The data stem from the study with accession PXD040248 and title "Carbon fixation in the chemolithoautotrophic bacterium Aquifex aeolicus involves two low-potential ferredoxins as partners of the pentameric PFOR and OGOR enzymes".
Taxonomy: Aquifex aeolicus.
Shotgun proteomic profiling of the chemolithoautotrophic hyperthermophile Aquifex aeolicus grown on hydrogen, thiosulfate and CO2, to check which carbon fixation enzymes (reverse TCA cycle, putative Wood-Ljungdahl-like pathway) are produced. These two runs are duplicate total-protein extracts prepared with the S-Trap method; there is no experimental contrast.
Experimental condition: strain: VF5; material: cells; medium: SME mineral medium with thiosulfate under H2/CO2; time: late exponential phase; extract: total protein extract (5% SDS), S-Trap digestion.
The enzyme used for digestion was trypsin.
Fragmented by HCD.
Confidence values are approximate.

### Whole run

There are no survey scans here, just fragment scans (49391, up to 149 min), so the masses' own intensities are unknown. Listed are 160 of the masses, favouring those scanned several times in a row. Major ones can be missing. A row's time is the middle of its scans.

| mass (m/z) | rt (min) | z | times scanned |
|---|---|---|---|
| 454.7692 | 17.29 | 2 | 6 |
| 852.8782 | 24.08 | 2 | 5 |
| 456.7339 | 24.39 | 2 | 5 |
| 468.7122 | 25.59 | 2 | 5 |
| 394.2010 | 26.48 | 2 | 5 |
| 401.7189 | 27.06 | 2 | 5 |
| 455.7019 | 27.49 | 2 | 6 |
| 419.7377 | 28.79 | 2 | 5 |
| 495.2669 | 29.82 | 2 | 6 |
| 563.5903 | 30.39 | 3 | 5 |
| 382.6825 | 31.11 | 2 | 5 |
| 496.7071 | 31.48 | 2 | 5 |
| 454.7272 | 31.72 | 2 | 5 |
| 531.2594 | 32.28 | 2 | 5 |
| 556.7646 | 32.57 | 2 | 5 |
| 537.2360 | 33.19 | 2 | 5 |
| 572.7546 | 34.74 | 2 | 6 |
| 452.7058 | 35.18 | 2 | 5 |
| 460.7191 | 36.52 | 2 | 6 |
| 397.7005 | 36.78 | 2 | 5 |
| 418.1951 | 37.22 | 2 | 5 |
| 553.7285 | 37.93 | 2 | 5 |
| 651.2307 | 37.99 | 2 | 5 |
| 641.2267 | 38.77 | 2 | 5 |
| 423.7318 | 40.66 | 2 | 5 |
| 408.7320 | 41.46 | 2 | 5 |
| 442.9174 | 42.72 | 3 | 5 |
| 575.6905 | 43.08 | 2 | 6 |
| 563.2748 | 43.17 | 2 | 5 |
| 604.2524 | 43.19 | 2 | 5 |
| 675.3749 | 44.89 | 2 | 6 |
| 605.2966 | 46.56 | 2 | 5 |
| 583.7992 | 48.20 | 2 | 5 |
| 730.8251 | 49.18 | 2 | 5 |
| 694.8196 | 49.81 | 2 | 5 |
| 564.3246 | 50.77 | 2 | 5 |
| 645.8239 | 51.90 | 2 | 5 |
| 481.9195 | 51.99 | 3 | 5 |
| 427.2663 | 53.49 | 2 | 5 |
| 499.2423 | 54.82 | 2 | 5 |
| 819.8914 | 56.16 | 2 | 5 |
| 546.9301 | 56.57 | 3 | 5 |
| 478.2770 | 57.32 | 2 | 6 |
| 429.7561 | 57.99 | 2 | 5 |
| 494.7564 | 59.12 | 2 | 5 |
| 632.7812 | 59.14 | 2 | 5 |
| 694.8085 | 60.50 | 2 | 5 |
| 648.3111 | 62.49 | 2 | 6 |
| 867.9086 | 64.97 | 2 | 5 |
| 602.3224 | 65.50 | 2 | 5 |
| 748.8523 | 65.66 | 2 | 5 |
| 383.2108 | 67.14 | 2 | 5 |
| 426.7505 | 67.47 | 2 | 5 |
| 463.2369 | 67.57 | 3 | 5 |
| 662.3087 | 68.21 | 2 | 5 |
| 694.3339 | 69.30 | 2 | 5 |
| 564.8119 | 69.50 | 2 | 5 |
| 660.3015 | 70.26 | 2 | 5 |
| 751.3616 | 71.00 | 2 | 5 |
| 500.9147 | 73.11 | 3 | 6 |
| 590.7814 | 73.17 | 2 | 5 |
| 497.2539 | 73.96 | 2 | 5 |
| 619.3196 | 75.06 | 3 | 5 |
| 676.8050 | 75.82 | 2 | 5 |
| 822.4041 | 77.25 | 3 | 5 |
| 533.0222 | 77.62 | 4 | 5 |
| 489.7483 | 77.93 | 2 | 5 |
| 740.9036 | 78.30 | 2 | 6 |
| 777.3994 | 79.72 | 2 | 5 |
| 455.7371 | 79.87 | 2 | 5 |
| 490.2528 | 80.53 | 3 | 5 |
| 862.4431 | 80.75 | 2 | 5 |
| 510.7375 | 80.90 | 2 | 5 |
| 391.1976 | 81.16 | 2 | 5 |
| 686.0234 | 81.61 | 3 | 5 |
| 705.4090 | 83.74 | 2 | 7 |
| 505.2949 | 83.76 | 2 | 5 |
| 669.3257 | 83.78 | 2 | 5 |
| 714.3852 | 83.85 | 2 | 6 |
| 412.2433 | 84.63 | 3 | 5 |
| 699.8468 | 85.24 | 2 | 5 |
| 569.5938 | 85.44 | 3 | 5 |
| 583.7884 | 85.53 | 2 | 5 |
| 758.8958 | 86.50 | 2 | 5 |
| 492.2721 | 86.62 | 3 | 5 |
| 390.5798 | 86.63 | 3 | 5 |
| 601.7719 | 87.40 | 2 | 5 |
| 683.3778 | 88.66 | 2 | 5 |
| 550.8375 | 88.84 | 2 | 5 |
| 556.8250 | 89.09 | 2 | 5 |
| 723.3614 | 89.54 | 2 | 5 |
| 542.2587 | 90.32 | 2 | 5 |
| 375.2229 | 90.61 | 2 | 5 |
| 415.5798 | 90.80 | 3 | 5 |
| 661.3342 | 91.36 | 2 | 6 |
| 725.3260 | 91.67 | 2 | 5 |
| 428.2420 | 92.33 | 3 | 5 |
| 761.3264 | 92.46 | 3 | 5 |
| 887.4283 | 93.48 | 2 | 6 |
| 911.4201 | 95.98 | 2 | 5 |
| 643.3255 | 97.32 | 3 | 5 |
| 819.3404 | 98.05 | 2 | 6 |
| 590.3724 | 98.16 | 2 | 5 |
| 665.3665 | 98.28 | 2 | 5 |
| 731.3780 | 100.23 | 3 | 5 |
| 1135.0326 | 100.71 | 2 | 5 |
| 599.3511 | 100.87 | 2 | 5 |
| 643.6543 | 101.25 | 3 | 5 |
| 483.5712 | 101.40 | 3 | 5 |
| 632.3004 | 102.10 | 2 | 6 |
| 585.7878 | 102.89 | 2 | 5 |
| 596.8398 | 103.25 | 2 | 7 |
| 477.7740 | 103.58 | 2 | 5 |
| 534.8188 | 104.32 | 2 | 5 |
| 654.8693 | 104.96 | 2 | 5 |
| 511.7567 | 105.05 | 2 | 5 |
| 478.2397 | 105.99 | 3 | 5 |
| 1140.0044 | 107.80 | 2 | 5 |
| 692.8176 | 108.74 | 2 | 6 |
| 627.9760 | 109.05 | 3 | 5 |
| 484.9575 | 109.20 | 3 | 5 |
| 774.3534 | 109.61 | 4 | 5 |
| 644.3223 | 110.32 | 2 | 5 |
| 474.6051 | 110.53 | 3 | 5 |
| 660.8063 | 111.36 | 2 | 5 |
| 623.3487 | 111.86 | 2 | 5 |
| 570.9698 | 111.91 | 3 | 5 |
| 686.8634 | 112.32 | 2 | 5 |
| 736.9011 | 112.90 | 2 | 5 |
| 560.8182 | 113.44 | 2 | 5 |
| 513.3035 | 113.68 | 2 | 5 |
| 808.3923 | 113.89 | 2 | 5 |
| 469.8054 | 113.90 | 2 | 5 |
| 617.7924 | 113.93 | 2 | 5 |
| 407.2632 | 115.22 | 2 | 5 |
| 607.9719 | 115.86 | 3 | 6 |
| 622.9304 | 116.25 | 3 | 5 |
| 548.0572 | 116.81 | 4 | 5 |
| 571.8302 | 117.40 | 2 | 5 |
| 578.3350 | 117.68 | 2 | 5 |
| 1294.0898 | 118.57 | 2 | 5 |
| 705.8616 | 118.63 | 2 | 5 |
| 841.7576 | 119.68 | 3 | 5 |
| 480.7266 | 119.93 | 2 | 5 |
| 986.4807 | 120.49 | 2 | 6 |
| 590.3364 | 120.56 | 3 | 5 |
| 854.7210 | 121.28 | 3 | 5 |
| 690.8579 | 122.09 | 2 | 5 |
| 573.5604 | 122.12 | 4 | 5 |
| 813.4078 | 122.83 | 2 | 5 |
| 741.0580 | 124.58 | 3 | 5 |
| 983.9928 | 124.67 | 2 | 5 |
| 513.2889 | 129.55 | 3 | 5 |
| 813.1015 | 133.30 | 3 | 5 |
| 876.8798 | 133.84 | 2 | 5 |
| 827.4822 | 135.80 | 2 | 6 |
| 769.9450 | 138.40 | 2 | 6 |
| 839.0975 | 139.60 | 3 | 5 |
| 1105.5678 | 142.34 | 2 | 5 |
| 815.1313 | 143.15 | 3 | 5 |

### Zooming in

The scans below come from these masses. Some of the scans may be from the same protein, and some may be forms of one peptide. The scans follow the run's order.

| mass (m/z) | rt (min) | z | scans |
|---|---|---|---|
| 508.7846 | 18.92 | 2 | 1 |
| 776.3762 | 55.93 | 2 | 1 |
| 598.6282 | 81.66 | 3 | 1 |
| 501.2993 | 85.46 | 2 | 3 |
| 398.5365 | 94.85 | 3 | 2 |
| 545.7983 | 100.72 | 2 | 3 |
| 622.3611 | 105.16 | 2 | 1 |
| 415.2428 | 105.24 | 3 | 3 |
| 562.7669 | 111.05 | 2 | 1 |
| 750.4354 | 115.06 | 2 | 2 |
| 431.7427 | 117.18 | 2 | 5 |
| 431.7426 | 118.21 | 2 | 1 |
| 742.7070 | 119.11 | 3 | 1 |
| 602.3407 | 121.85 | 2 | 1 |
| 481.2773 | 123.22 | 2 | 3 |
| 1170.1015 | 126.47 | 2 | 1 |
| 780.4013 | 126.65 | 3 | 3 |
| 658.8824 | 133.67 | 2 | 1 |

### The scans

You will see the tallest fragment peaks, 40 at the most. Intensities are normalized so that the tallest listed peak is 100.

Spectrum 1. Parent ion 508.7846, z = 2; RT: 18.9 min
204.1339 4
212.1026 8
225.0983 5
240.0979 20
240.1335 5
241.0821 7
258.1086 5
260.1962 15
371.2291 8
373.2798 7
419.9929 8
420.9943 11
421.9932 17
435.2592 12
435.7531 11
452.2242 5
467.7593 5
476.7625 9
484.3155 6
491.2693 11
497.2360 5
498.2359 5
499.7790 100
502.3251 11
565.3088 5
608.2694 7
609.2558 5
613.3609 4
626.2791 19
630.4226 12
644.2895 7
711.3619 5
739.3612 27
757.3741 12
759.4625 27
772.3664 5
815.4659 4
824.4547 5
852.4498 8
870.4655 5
Best match: EQEKEIIK (0.99)
Source protein: Uncharacterized protein (aq_199, O66578)
Peak annotations:
204.1339 4 ?
212.1026 8 ?
225.0983 5 ?
240.0979 20 b2-18
240.1335 5 ?
241.0821 7 b2-17
258.1086 5 b2
260.1962 15 y2
371.2291 8 y6-18(2+)
373.2798 7 y3
419.9929 8 ?
420.9943 11 ?
421.9932 17 ?
435.2592 12 y7-18(2+)
435.7531 11 y7-17(2+)
452.2242 5 ?
467.7593 5 ?
476.7625 9 ?
484.3155 6 y4-18
491.2693 11 ?
497.2360 5 b4-18
498.2359 5 ?
499.7790 100 precursor-18(2+)
502.3251 11 y4
565.3088 5 ?
608.2694 7 ?
609.2558 5 ?
613.3609 4 ?
626.2791 19 b5-18
630.4226 12 y5
644.2895 7 b5
711.3619 5 ?
739.3612 27 b6-18
757.3741 12 b6
759.4625 27 y6
772.3664 5 ?
815.4659 4 ?
824.4547 5 ?
852.4498 8 b7-18
870.4655 5 b7

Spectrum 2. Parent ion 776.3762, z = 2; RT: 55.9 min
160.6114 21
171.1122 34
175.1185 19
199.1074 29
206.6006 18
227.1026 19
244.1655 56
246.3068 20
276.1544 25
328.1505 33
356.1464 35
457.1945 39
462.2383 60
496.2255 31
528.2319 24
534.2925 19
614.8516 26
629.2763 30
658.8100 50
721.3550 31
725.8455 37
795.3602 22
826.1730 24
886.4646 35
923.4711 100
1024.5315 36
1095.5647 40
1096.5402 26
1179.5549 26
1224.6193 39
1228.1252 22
Best match: TPEEATPHQVWEK (0.99)
Source protein: Uncharacterized protein (aq_199, O66578)
Peak annotations:
160.6114 21 ?
171.1122 34 a2
175.1185 19 ?
199.1074 29 b2
206.6006 18 ?
227.1026 19 internal-PE
244.1655 56 ?
246.3068 20 ?
276.1544 25 y2
328.1505 33 b3
356.1464 35 internal-PEE
457.1945 39 b4
462.2383 60 y3
496.2255 31 b9(2+)
528.2319 24 b5
534.2925 19 ?
614.8516 26 ?
629.2763 30 b6
658.8100 50 ?
721.3550 31 ?
725.8455 37 y12(2+)
795.3602 22 ?
826.1730 24 ?
886.4646 35 ?
923.4711 100 y7
1024.5315 36 y8
1095.5647 40 y9
1096.5402 26 ?
1179.5549 26 ?
1224.6193 39 y10
1228.1252 22 ?

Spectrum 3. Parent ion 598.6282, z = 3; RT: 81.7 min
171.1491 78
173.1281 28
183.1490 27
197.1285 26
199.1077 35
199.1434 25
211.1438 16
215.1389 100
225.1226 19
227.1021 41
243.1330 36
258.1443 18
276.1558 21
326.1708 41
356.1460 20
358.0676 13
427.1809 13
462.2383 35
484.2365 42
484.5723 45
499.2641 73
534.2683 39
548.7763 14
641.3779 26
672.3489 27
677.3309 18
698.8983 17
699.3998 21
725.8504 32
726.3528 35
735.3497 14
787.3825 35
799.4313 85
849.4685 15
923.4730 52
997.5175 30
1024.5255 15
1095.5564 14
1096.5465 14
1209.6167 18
Against scan 2, this peptide measures about 242.12 Da heavier. The peaks in common include that scan's y2, y3, y7, y8, y9 and y12(2+).
Best match: EITPEEATPHQVWEK (0.99)
Source protein: Uncharacterized protein (aq_199, O66578)
Peak annotations:
171.1491 78 ?
173.1281 28 ?
183.1490 27 ?
197.1285 26 ?
199.1077 35 ?
199.1434 25 ?
211.1438 16 ?
215.1389 100 a2
225.1226 19 b2-18
227.1021 41 ?
243.1330 36 b2
258.1443 18 y2-18
276.1558 21 y2
326.1708 41 b3-18
356.1460 20 internal-PEE
358.0676 13 ?
427.1809 13 internal-PEEA
462.2383 35 y3
484.2365 42 y12(3+)
484.5723 45 y12(3+) 13C
499.2641 73 ?
534.2683 39 ?
548.7763 14 ?
641.3779 26 ?
672.3489 27 ?
677.3309 18 y11(2+)
698.8983 17 ?
699.3998 21 ?
725.8504 32 y12(2+)
726.3528 35 y12(2+) 13C
735.3497 14 ?
787.3825 35 ?
799.4313 85 ?
849.4685 15 ?
923.4730 52 y7
997.5175 30 ?
1024.5255 15 y8
1095.5564 14 y9
1096.5465 14 ?
1209.6167 18 ?

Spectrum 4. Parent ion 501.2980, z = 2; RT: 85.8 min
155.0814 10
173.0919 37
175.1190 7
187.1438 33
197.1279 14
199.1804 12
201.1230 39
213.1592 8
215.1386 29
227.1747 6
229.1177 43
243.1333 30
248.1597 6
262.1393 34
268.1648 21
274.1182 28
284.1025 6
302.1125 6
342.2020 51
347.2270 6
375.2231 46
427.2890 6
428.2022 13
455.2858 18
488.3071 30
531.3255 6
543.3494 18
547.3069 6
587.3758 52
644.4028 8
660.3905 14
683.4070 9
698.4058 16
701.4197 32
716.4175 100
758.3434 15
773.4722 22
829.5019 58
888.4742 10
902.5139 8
Best match: ATIEVIIDK (0.99)
Source protein: Uncharacterized protein (aq_199, O66578)
Peak annotations:
155.0814 10 b2-18
173.0919 37 b2
175.1190 7 ?
187.1438 33 internal-TI-28
197.1279 14 internal-TI-18
199.1804 12 internal-II-28
201.1230 39 internal-EV-28
213.1592 8 internal-VI
215.1386 29 internal-TI
227.1747 6 internal-II
229.1177 43 internal-EV
243.1333 30 internal-IE
248.1597 6 ?
262.1393 34 y2
268.1648 21 b3-18
274.1182 28 ?
284.1025 6 ?
302.1125 6 ?
342.2020 51 internal-IEV
347.2270 6 ?
375.2231 46 y3
427.2890 6 ?
428.2022 13 ?
455.2858 18 internal-IEVI
488.3071 30 y4
531.3255 6 ?
543.3494 18 ?
547.3069 6 ?
587.3758 52 y5
644.4028 8 ?
660.3905 14 ?
683.4070 9 ?
698.4058 16 y6-18
701.4197 32 ?
716.4175 100 y6
758.3434 15 ?
773.4722 22 ?
829.5019 58 y7
888.4742 10 ?
902.5139 8 ?

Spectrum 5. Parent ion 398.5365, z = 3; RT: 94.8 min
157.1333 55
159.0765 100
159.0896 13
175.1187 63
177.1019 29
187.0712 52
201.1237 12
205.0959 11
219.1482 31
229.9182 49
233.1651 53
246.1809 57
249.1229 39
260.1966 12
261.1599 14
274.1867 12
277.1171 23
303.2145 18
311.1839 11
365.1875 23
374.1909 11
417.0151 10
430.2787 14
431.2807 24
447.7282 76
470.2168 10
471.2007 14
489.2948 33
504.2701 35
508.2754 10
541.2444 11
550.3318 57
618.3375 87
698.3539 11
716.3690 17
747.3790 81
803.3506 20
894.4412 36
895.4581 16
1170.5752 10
Best match: DALFEEWKR (0.99)
Source protein: Uncharacterized protein (aq_199, O66578)
Peak annotations:
157.1333 55 ?
159.0765 100 a2
159.0896 13 immonium W
175.1187 63 y1
177.1019 29 ?
187.0712 52 b2
201.1237 12 ?
205.0959 11 ?
219.1482 31 ?
229.9182 49 ?
233.1651 53 internal-LF-28
246.1809 57 ?
249.1229 39 internal-FE-28
260.1966 12 ?
261.1599 14 internal-LF
274.1867 12 ?
277.1171 23 internal-FE
303.2145 18 y2
311.1839 11 ?
365.1875 23 y5-18(2+)
374.1909 11 y5(2+)
417.0151 10 ?
430.2787 14 ?
431.2807 24 ?
447.7282 76 y6(2+)
470.2168 10 ?
471.2007 14 ?
489.2948 33 y3
504.2701 35 y7(2+)
508.2754 10 ?
541.2444 11 ?
550.3318 57 ?
618.3375 87 y4
698.3539 11 ?
716.3690 17 ?
747.3790 81 y5
803.3506 20 ?
894.4412 36 y6
895.4581 16 ?
1170.5752 10 ?

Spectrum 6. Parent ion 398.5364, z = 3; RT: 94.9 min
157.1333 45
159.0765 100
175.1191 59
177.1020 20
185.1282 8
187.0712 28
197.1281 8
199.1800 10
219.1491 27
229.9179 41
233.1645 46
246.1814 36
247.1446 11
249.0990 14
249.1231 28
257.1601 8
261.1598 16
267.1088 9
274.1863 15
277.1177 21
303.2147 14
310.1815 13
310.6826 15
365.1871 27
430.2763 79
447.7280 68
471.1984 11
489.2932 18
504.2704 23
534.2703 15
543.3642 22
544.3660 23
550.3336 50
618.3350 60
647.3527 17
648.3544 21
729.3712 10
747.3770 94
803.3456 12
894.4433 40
The same precursor as scan 5 and at about the same time. Shared peaks include scan 5's y1, y2, y3, y4, y5, y6, y6(2+) and y7(2+).
Best match: DALFEEWKR (0.99)
Source protein: Uncharacterized protein (aq_199, O66578)
Peak annotations:
157.1333 45 internal-AL-28
159.0765 100 a2
175.1191 59 y1
177.1020 20 ?
185.1282 8 internal-AL
187.0712 28 b2
197.1281 8 ?
199.1800 10 ?
219.1491 27 ?
229.9179 41 ?
233.1645 46 internal-LF-28
246.1814 36 ?
247.1446 11 ?
249.0990 14 ?
249.1231 28 internal-FE-28
257.1601 8 ?
261.1598 16 internal-LF
267.1088 9 ?
274.1863 15 ?
277.1177 21 internal-FE
303.2147 14 y2
310.1815 13 ?
310.6826 15 ?
365.1871 27 y5-18(2+)
430.2763 79 ?
447.7280 68 y6(2+)
471.1984 11 ?
489.2932 18 y3
504.2704 23 y7(2+)
534.2703 15 ?
543.3642 22 ?
544.3660 23 ?
550.3336 50 ?
618.3350 60 y4
647.3527 17 ?
648.3544 21 ?
729.3712 10 y5-18
747.3770 94 y5
803.3456 12 ?
894.4433 40 y6

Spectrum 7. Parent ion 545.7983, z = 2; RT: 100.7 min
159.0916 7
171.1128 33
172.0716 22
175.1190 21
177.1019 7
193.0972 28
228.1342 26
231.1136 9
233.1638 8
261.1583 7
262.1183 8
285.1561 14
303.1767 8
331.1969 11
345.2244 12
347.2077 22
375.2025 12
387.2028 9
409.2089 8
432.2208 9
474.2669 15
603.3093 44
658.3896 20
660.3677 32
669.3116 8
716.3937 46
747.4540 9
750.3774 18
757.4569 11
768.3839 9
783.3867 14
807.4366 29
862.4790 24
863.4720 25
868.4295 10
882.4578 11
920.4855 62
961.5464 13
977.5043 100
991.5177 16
Best match: IGGFIEEGLR (0.99)
Source protein: Uncharacterized protein (aq_199, O66578)
Peak annotations:
159.0916 7 ?
171.1128 33 b2
172.0716 22 ?
175.1190 21 y1
177.1019 7 ?
193.0972 28 ?
228.1342 26 b3
231.1136 9 ?
233.1638 8 internal-FI-28
261.1583 7 internal-FI
262.1183 8 internal-GGF
285.1561 14 ?
303.1767 8 ?
331.1969 11 ?
345.2244 12 y3
347.2077 22 a4
375.2025 12 b4
387.2028 9 ?
409.2089 8 ?
432.2208 9 ?
474.2669 15 y4
603.3093 44 y5
658.3896 20 ?
660.3677 32 ?
669.3116 8 ?
716.3937 46 y6
747.4540 9 ?
750.3774 18 ?
757.4569 11 ?
768.3839 9 ?
783.3867 14 ?
807.4366 29 ?
862.4790 24 ?
863.4720 25 ?
868.4295 10 ?
882.4578 11 ?
920.4855 62 y8
961.5464 13 ?
977.5043 100 y9
991.5177 16 ?

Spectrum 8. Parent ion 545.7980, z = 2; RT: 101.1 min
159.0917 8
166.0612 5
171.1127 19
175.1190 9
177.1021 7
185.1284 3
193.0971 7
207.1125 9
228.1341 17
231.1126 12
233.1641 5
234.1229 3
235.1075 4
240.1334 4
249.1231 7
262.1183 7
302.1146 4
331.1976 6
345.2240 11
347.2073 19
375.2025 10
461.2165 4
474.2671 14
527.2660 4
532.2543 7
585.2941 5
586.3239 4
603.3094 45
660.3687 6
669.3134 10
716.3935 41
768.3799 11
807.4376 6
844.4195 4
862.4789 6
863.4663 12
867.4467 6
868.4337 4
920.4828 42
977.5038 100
Same precursor as scan 7 and at about the same time. Recurring here: that scan's b4, y1, y3, y4, y5, y6, y8 and y9.
Best match: IGGFIEEGLR (0.99)
Source protein: Uncharacterized protein (aq_199, O66578)
Peak annotations:
159.0917 8 ?
166.0612 5 ?
171.1127 19 b2
175.1190 9 y1
177.1021 7 ?
185.1284 3 ?
193.0971 7 ?
207.1125 9 ?
228.1341 17 b3
231.1126 12 ?
233.1641 5 ?
234.1229 3 ?
235.1075 4 ?
240.1334 4 ?
249.1231 7 ?
262.1183 7 internal-GGF
302.1146 4 ?
331.1976 6 ?
345.2240 11 y3
347.2073 19 a4
375.2025 10 b4
461.2165 4 ?
474.2671 14 y4
527.2660 4 ?
532.2543 7 ?
585.2941 5 y5-18
586.3239 4 ?
603.3094 45 y5
660.3687 6 ?
669.3134 10 ?
716.3935 41 y6
768.3799 11 ?
807.4376 6 ?
844.4195 4 ?
862.4789 6 ?
863.4663 12 y7
867.4467 6 ?
868.4337 4 ?
920.4828 42 y8
977.5038 100 y9

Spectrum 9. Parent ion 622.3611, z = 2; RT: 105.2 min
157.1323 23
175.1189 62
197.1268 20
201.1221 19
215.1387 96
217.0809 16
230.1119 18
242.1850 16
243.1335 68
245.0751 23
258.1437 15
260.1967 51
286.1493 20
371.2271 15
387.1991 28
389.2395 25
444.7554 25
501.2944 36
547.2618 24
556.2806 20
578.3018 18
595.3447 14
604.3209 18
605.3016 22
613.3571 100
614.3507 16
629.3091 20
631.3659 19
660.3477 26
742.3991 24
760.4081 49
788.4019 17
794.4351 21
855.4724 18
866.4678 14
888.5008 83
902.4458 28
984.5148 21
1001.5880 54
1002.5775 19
Best match: EIIKELEELK (0.99)
Source protein: Uncharacterized protein (aq_199, O66578)
Peak annotations:
157.1323 23 ?
175.1189 62 ?
197.1268 20 ?
201.1221 19 ?
215.1387 96 a2
217.0809 16 ?
230.1119 18 ?
242.1850 16 y2-18
243.1335 68 b2
245.0751 23 ?
258.1437 15 internal-KE
260.1967 51 y2
286.1493 20 ?
371.2271 15 y3-18
387.1991 28 ?
389.2395 25 y3
444.7554 25 y7(2+)
501.2944 36 y8(2+)
547.2618 24 ?
556.2806 20 ?
578.3018 18 ?
595.3447 14 b5-18
604.3209 18 ?
605.3016 22 ?
613.3571 100 b5
614.3507 16 ?
629.3091 20 ?
631.3659 19 y5
660.3477 26 ?
742.3991 24 y6-18
760.4081 49 y6
788.4019 17 ?
794.4351 21 ?
855.4724 18 ?
866.4678 14 ?
888.5008 83 y7
902.4458 28 ?
984.5148 21 b8
1001.5880 54 y8
1002.5775 19 ?

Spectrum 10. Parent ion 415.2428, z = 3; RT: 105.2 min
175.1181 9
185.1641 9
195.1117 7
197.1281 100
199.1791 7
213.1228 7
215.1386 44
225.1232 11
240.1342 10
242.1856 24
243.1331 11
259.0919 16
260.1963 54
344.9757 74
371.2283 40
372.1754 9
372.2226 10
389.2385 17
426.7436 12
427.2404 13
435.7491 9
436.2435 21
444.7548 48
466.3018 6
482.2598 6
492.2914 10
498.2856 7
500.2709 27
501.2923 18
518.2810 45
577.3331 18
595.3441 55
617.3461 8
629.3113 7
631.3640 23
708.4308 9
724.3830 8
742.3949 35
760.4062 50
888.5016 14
Same neutral mass as scan 9, at another charge and at about the same time. Shared peaks include that scan's b2, y2, y3, y5, y6, y7, y7(2+) and y8(2+).
Best match: EIIKELEELK (0.99)
Source protein: Uncharacterized protein (aq_199, O66578)
Peak annotations:
175.1181 9 ?
185.1641 9 ?
195.1117 7 ?
197.1281 100 ?
199.1791 7 ?
213.1228 7 ?
215.1386 44 a2
225.1232 11 b2-18
240.1342 10 ?
242.1856 24 y2-18
243.1331 11 b2
259.0919 16 internal-EE
260.1963 54 y2
344.9757 74 ?
371.2283 40 y3-18
372.1754 9 internal-ELE
372.2226 10 ?
389.2385 17 y3
426.7436 12 ?
427.2404 13 ?
435.7491 9 y7-18(2+)
436.2435 21 y7-17(2+)
444.7548 48 y7(2+)
466.3018 6 b4-18
482.2598 6 ?
492.2914 10 y8-18(2+)
498.2856 7 ?
500.2709 27 y4-18
501.2923 18 y8(2+)
518.2810 45 y4
577.3331 18 ?
595.3441 55 b5-18
617.3461 8 ?
629.3113 7 ?
631.3640 23 y5
708.4308 9 b6-18
724.3830 8 ?
742.3949 35 y6-18
760.4062 50 y6
888.5016 14 y7

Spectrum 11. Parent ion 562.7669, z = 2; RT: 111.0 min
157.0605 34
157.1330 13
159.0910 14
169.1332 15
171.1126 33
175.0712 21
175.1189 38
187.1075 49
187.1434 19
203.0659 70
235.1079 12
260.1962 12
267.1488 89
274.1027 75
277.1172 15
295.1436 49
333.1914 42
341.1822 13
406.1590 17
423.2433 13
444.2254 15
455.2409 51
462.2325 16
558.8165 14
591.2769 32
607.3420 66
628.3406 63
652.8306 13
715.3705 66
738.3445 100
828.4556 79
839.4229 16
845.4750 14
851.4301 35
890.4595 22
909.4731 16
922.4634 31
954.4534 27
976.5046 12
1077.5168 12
Best match: SDALFEEWK (0.99)
Source protein: Uncharacterized protein (aq_199, O66578)
Peak annotations:
157.0605 34 ?
157.1330 13 ?
159.0910 14 immonium W
169.1332 15 ?
171.1126 33 ?
175.0712 21 a2
175.1189 38 ?
187.1075 49 ?
187.1434 19 ?
203.0659 70 b2
235.1079 12 ?
260.1962 12 ?
267.1488 89 ?
274.1027 75 b3
277.1172 15 ?
295.1436 49 ?
333.1914 42 y2
341.1822 13 ?
406.1590 17 internal-FEE
423.2433 13 ?
444.2254 15 y3-18
455.2409 51 ?
462.2325 16 y3
558.8165 14 ?
591.2769 32 y4
607.3420 66 ?
628.3406 63 ?
652.8306 13 ?
715.3705 66 ?
738.3445 100 y5
828.4556 79 ?
839.4229 16 ?
845.4750 14 ?
851.4301 35 y6
890.4595 22 ?
909.4731 16 ?
922.4634 31 y7
954.4534 27 ?
976.5046 12 ?
1077.5168 12 ?

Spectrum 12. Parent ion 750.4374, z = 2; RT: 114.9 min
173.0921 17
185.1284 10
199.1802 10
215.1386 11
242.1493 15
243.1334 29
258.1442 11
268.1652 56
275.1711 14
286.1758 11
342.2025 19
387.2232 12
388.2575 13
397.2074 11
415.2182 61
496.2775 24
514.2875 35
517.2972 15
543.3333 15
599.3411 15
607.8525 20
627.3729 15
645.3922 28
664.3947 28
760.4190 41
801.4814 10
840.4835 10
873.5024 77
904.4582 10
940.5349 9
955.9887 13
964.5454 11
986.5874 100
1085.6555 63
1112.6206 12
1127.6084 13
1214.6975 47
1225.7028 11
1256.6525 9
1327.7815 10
Against scan 4, this peptide measures about 498.28 Da heavier. Recurring here: scan 4's b2. Shifted by that mass: that scan's y2 to 760.4190 (y6 here), y3 to 873.5024 (y7 here), y4 to 986.5874 (y8 here), y5 to 1085.6555 (y9 here), y6 to 1214.6975 (y10 here).
Best match: ATIEVIIDKELQK (0.99)
Source protein: Uncharacterized protein (aq_199, O66578)
Peak annotations:
173.0921 17 b2
185.1284 10 ?
199.1802 10 ?
215.1386 11 internal-TI
242.1493 15 internal-LQ
243.1334 29 internal-IE
258.1442 11 y2-17
268.1652 56 b3-18
275.1711 14 y2
286.1758 11 b3
342.2025 19 internal-IEV
387.2232 12 a4
388.2575 13 y3
397.2074 11 b4-18
415.2182 61 b4
496.2775 24 b5-18
514.2875 35 b5
517.2972 15 y4
543.3333 15 y9(2+)
599.3411 15 y10-17(2+)
607.8525 20 y10(2+)
627.3729 15 b6
645.3922 28 y5
664.3947 28 y11(2+)
760.4190 41 y6
801.4814 10 ?
840.4835 10 ?
873.5024 77 y7
904.4582 10 ?
940.5349 9 ?
955.9887 13 ?
964.5454 11 ?
986.5874 100 y8
1085.6555 63 y9
1112.6206 12 b10
1127.6084 13 ?
1214.6975 47 y10
1225.7028 11 b11
1256.6525 9 ?
1327.7815 10 y11

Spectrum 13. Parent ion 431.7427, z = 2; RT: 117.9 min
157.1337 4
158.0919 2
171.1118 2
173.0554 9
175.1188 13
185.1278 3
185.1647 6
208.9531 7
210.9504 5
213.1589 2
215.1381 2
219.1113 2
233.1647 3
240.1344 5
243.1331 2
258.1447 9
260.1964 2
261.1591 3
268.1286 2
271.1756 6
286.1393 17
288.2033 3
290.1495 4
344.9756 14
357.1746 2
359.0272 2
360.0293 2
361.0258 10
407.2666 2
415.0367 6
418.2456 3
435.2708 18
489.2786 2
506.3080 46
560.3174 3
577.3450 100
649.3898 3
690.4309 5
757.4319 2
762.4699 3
Best match: DGLAAFLR (0.99)
Source protein: Uncharacterized protein (aq_199, O66578)
Peak annotations:
157.1337 4 internal-LA-28
158.0919 2 y1-17
171.1118 2 internal-GL
173.0554 9 b2
175.1188 13 y1
185.1278 3 internal-LA
185.1647 6 ?
208.9531 7 ?
210.9504 5 ?
213.1589 2 ?
215.1381 2 ?
219.1113 2 internal-AF
233.1647 3 internal-FL-28
240.1344 5 ?
243.1331 2 ?
258.1447 9 a3
260.1964 2 ?
261.1591 3 internal-FL
268.1286 2 b3-18
271.1756 6 y2-17
286.1393 17 b3
288.2033 3 y2
290.1495 4 internal-AAF
344.9756 14 ?
357.1746 2 b4
359.0272 2 ?
360.0293 2 ?
361.0258 10 ?
407.2666 2 ?
415.0367 6 ?
418.2456 3 y3-17
435.2708 18 y3
489.2786 2 y4-17
506.3080 46 y4
560.3174 3 y5-17
577.3450 100 y5
649.3898 3 ?
690.4309 5 y6
757.4319 2 ?
762.4699 3 ?

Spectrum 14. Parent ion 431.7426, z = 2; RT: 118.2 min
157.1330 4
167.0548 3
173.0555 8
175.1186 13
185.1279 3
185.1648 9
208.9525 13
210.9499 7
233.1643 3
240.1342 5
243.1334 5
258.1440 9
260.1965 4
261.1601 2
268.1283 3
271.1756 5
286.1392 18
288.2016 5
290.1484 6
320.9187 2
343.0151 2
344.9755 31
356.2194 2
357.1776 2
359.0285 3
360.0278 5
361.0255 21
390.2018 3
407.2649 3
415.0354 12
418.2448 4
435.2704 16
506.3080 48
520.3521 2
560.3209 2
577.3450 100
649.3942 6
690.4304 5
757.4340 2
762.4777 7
Same precursor as scan 13 and at about the same time. The peaks in common include that scan's b3, b4, y1, y2, y3, y4, y5 and y6.
Best match: DGLAAFLR (0.99)
Source protein: Uncharacterized protein (aq_199, O66578)
Peak annotations:
157.1330 4 internal-LA-28
167.0548 3 ?
173.0555 8 b2
175.1186 13 y1
185.1279 3 internal-LA
185.1648 9 ?
208.9525 13 ?
210.9499 7 ?
233.1643 3 internal-FL-28
240.1342 5 ?
243.1334 5 ?
258.1440 9 a3
260.1965 4 ?
261.1601 2 internal-FL
268.1283 3 b3-18
271.1756 5 y2-17
286.1392 18 b3
288.2016 5 y2
290.1484 6 internal-AAF
320.9187 2 ?
343.0151 2 ?
344.9755 31 ?
356.2194 2 ?
357.1776 2 b4
359.0285 3 ?
360.0278 5 ?
361.0255 21 ?
390.2018 3 ?
407.2649 3 ?
415.0354 12 ?
418.2448 4 y3-17
435.2704 16 y3
506.3080 48 y4
520.3521 2 ?
560.3209 2 y5-17
577.3450 100 y5
649.3942 6 ?
690.4304 5 y6
757.4340 2 ?
762.4777 7 ?

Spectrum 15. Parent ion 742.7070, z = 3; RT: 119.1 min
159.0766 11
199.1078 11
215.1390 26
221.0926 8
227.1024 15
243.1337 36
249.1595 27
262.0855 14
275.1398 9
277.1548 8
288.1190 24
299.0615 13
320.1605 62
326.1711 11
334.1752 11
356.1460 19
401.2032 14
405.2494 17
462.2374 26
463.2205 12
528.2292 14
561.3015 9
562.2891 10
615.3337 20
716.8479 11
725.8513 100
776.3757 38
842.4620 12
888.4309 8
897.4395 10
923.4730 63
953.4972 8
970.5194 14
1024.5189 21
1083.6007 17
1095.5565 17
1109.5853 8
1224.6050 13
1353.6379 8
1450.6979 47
Relative to scan 3, the neutral mass is about 432.24 Da heavier. Recurring here: that scan's y3, y7, y8, y9 and y12(2+).
Best match: VGYIEITPEEATPHQVWEK (0.99)
Source protein: Uncharacterized protein (aq_199, O66578)
Peak annotations:
159.0766 11 ?
199.1078 11 internal-TP
215.1390 26 internal-IT
221.0926 8 internal-GY
227.1024 15 internal-PE
243.1337 36 internal-IE
249.1595 27 internal-YI-28
262.0855 14 ?
275.1398 9 ?
277.1548 8 internal-YI
288.1190 24 ?
299.0615 13 ?
320.1605 62 b3
326.1711 11 ?
334.1752 11 internal-GYI
356.1460 19 internal-PEE
401.2032 14 ?
405.2494 17 ?
462.2374 26 y3
463.2205 12 internal-GYIE
528.2292 14 internal-PEEAT
561.3015 9 y4
562.2891 10 b5
615.3337 20 ?
716.8479 11 y12-18(2+)
725.8513 100 y12(2+)
776.3757 38 y13(2+)
842.4620 12 ?
888.4309 8 y15-18(2+)
897.4395 10 y15(2+)
923.4730 63 y7
953.4972 8 ?
970.5194 14 ?
1024.5189 21 y8
1083.6007 17 ?
1095.5565 17 y9
1109.5853 8 ?
1224.6050 13 y10
1353.6379 8 y11
1450.6979 47 y12

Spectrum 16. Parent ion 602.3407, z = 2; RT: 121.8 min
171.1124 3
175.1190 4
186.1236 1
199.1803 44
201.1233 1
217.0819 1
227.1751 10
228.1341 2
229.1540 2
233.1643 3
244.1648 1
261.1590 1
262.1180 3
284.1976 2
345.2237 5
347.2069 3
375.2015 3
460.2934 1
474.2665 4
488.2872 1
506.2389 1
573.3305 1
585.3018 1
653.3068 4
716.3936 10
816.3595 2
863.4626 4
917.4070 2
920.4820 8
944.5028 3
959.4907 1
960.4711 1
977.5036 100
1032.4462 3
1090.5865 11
Against scan 7, the neutral mass is about 113.08 Da heavier. Shared peaks include that scan's y1, y3, y4, y6, y8 and y9. Shifted by that mass: that scan's b2 to 284.1976 (b3 here), b4 to 488.2872 (b5 here).
Best match: IIGGFIEEGLR (0.99)
Source protein: Uncharacterized protein (aq_199, O66578)
Peak annotations:
171.1124 3 internal-IG
175.1190 4 y1
186.1236 1 ?
199.1803 44 a2
201.1233 1 ?
217.0819 1 ?
227.1751 10 b2
228.1341 2 internal-IGG
229.1540 2 ?
233.1643 3 internal-FI-28
244.1648 1 ?
261.1590 1 internal-FI
262.1180 3 internal-GGF
284.1976 2 b3
345.2237 5 y3
347.2069 3 ?
375.2015 3 internal-IGGF
460.2934 1 a5
474.2665 4 y4
488.2872 1 b5
506.2389 1 ?
573.3305 1 ?
585.3018 1 y5-18
653.3068 4 ?
716.3936 10 y6
816.3595 2 ?
863.4626 4 y7
917.4070 2 ?
920.4820 8 y8
944.5028 3 ?
959.4907 1 y9-18
960.4711 1 y9-17
977.5036 100 y9
1032.4462 3 ?
1090.5865 11 y10

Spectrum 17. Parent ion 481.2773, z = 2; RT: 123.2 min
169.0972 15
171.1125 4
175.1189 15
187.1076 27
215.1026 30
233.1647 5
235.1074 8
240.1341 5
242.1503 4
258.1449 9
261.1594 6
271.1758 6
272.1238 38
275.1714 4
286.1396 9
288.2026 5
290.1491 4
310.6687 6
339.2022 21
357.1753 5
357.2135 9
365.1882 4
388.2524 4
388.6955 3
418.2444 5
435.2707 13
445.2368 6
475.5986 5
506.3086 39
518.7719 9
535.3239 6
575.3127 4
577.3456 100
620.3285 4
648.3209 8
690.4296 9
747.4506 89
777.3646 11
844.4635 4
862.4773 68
Relative to scan 13, this peptide measures about 99.07 Da heavier. Recurring here: that scan's y1, y2, y3, y4, y5 and y6. Moved by the same mass: scan 13's b2 to 272.1238 (b3 here).
Best match: VDGLAAFLR (0.99)
Source protein: Uncharacterized protein (aq_199, O66578)
Peak annotations:
169.0972 15 ?
171.1125 4 internal-GL
175.1189 15 y1
187.1076 27 a2
215.1026 30 b2
233.1647 5 internal-FL-28
235.1074 8 ?
240.1341 5 ?
242.1503 4 internal-GLA
258.1449 9 ?
261.1594 6 internal-FL
271.1758 6 y2-17
272.1238 38 b3
275.1714 4 ?
286.1396 9 internal-DGL
288.2026 5 y2
290.1491 4 internal-AAF
310.6687 6 ?
339.2022 21 ?
357.1753 5 internal-DGLA
357.2135 9 ?
365.1882 4 ?
388.2524 4 ?
388.6955 3 ?
418.2444 5 y3-17
435.2707 13 y3
445.2368 6 ?
475.5986 5 ?
506.3086 39 y4
518.7719 9 ?
535.3239 6 ?
575.3127 4 ?
577.3456 100 y5
620.3285 4 ?
648.3209 8 ?
690.4296 9 y6
747.4506 89 y7
777.3646 11 ?
844.4635 4 y8-18
862.4773 68 y8

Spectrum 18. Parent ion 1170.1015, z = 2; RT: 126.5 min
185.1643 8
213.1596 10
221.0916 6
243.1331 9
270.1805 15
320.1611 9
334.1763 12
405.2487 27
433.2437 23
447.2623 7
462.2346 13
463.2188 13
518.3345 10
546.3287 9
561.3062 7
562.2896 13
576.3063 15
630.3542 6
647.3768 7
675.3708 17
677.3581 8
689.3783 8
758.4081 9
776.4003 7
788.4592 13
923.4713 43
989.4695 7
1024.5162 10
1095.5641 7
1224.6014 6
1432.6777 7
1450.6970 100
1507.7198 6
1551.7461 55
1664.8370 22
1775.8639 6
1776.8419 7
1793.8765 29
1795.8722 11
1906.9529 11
Compared with scan 15, the neutral mass is about 113.09 Da heavier. The peaks in common include that scan's y3, y4, y7, y8, y9, y10 and y12. Shifted by that mass: that scan's b3 to 433.2437 (b4 here), b5 to 675.3708 (b6 here).
Best match: LVGYIEITPEEATPHQVWEK (0.99)
Source protein: Uncharacterized protein (aq_199, O66578)
Peak annotations:
185.1643 8 a2
213.1596 10 b2
221.0916 6 internal-GY
243.1331 9 internal-IE
270.1805 15 b3
320.1611 9 internal-VGY
334.1763 12 internal-GYI
405.2487 27 a4
433.2437 23 b4
447.2623 7 ?
462.2346 13 y3
463.2188 13 internal-GYIE
518.3345 10 a5
546.3287 9 b5
561.3062 7 y4
562.2896 13 ?
576.3063 15 ?
630.3542 6 ?
647.3768 7 a6
675.3708 17 b6
677.3581 8 ?
689.3783 8 ?
758.4081 9 ?
776.4003 7 ?
788.4592 13 b7
923.4713 43 y7
989.4695 7 ?
1024.5162 10 y8
1095.5641 7 y9
1224.6014 6 y10
1432.6777 7 y12-18
1450.6970 100 y12
1507.7198 6 ?
1551.7461 55 y13
1664.8370 22 y14
1775.8639 6 y15-18
1776.8419 7 y15-17
1793.8765 29 y15
1795.8722 11 ?
1906.9529 11 y16

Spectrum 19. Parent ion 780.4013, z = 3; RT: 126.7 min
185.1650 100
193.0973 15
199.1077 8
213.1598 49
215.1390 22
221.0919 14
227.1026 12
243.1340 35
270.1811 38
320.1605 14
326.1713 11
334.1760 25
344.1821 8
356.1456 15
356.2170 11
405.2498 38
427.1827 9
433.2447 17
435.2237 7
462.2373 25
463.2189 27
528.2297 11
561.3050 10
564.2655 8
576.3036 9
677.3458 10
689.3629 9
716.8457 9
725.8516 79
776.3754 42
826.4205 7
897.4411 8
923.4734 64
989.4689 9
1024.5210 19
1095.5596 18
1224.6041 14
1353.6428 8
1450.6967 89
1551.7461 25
Same neutral mass as scan 18, at another charge and at about the same time. The peaks in common include that scan's y3, y4, y7, y8, y9, y10, y12 and y13.
Best match: LVGYIEITPEEATPHQVWEK (0.99)
Source protein: Uncharacterized protein (aq_199, O66578)
Peak annotations:
185.1650 100 a2
193.0973 15 internal-GY-28
199.1077 8 internal-TP
213.1598 49 b2
215.1390 22 internal-IT
221.0919 14 internal-GY
227.1026 12 internal-PE
243.1340 35 internal-IE
270.1811 38 b3
320.1605 14 internal-VGY
326.1713 11 internal-EIT-18
334.1760 25 internal-GYI
344.1821 8 internal-EIT
356.1456 15 internal-PEE
356.2170 11 internal-IEI
405.2498 38 a4
427.1827 9 internal-PEEA
433.2447 17 b4
435.2237 7 ?
462.2373 25 y3
463.2189 27 internal-GYIE
528.2297 11 internal-PEEAT
561.3050 10 y4
564.2655 8 ?
576.3036 9 ?
677.3458 10 ?
689.3629 9 y5
716.8457 9 y12-18(2+)
725.8516 79 y12(2+)
776.3754 42 y13(2+)
826.4205 7 y6
897.4411 8 y15(2+)
923.4734 64 y7
989.4689 9 ?
1024.5210 19 y8
1095.5596 18 y9
1224.6041 14 y10
1353.6428 8 y11
1450.6967 89 y12
1551.7461 25 y13

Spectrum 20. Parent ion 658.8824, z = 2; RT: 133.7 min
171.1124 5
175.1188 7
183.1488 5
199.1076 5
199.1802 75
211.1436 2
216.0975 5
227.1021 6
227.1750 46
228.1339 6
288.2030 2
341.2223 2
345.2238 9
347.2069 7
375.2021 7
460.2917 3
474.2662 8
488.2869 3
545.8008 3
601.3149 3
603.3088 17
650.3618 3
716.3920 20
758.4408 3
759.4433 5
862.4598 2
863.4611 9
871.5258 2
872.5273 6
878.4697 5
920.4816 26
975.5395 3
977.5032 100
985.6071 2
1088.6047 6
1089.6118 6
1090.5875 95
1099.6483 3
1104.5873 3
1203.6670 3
Against scan 16, this peptide measures about 113.08 Da heavier. The peaks in common include that scan's y1, y3, y4, y6, y7, y8, y9 and y10.
Best match: LIIGGFIEEGLR (0.99)
Source protein: Uncharacterized protein (aq_199, O66578)
Peak annotations:
171.1124 5 internal-IG
175.1188 7 y1
183.1488 5 ?
199.1076 5 ?
199.1802 75 a2
211.1436 2 ?
216.0975 5 ?
227.1021 6 ?
227.1750 46 b2
228.1339 6 internal-IGG
288.2030 2 y2
341.2223 2 ?
345.2238 9 y3
347.2069 7 ?
375.2021 7 internal-IGGF
460.2917 3 ?
474.2662 8 y4
488.2869 3 ?
545.8008 3 y10(2+)
601.3149 3 ?
603.3088 17 y5
650.3618 3 precursor-17(2+)
716.3920 20 y6
758.4408 3 ?
759.4433 5 ?
862.4598 2 ?
863.4611 9 y7
871.5258 2 ?
872.5273 6 ?
878.4697 5 ?
920.4816 26 y8
975.5395 3 ?
977.5032 100 y9
985.6071 2 ?
1088.6047 6 ?
1089.6118 6 ?
1090.5875 95 y10
1099.6483 3 ?
1104.5873 3 ?
1203.6670 3 y11

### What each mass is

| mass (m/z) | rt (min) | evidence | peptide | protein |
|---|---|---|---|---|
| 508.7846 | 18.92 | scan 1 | EQEKEIIK | Uncharacterized protein (O66578) |
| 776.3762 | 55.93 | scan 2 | TPEEATPHQVWEK | Uncharacterized protein (O66578) |
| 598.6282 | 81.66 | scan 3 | EITPEEATPHQVWEK | Uncharacterized protein (O66578) |
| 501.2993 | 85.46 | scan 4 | ATIEVIIDK | Uncharacterized protein (O66578) |
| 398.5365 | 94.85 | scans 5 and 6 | DALFEEWKR | Uncharacterized protein (O66578) |
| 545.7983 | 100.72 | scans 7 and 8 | IGGFIEEGLR | Uncharacterized protein (O66578) |
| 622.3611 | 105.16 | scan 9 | EIIKELEELK | Uncharacterized protein (O66578) |
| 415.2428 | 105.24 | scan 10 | EIIKELEELK | Uncharacterized protein (O66578) |
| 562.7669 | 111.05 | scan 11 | SDALFEEWK | Uncharacterized protein (O66578) |
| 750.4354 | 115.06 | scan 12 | ATIEVIIDKELQK | Uncharacterized protein (O66578) |
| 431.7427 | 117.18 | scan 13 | DGLAAFLR | Uncharacterized protein (O66578) |
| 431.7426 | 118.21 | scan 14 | DGLAAFLR | Uncharacterized protein (O66578) |
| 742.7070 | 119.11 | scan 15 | VGYIEITPEEATPHQVWEK | Uncharacterized protein (O66578) |
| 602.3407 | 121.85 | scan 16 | IIGGFIEEGLR | Uncharacterized protein (O66578) |
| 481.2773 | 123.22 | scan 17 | VDGLAAFLR | Uncharacterized protein (O66578) |
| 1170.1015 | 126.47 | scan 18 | LVGYIEITPEEATPHQVWEK | Uncharacterized protein (O66578) |
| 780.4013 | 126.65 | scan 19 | LVGYIEITPEEATPHQVWEK | Uncharacterized protein (O66578) |
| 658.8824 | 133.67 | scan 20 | LIIGGFIEEGLR | Uncharacterized protein (O66578) |

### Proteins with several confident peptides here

- Scans 1, 2, 3, 4, 5, 6, 7, 8, 9, 10, 11, 12, 13, 14, 15, 16, 17, 18, 19 and 20: 15 peptides of Uncharacterized protein (aq_199, O66578). These scans cover residues 224-233, 239-250, 264-283, 294-307, 382-394 and 396-404 of its 407 residues.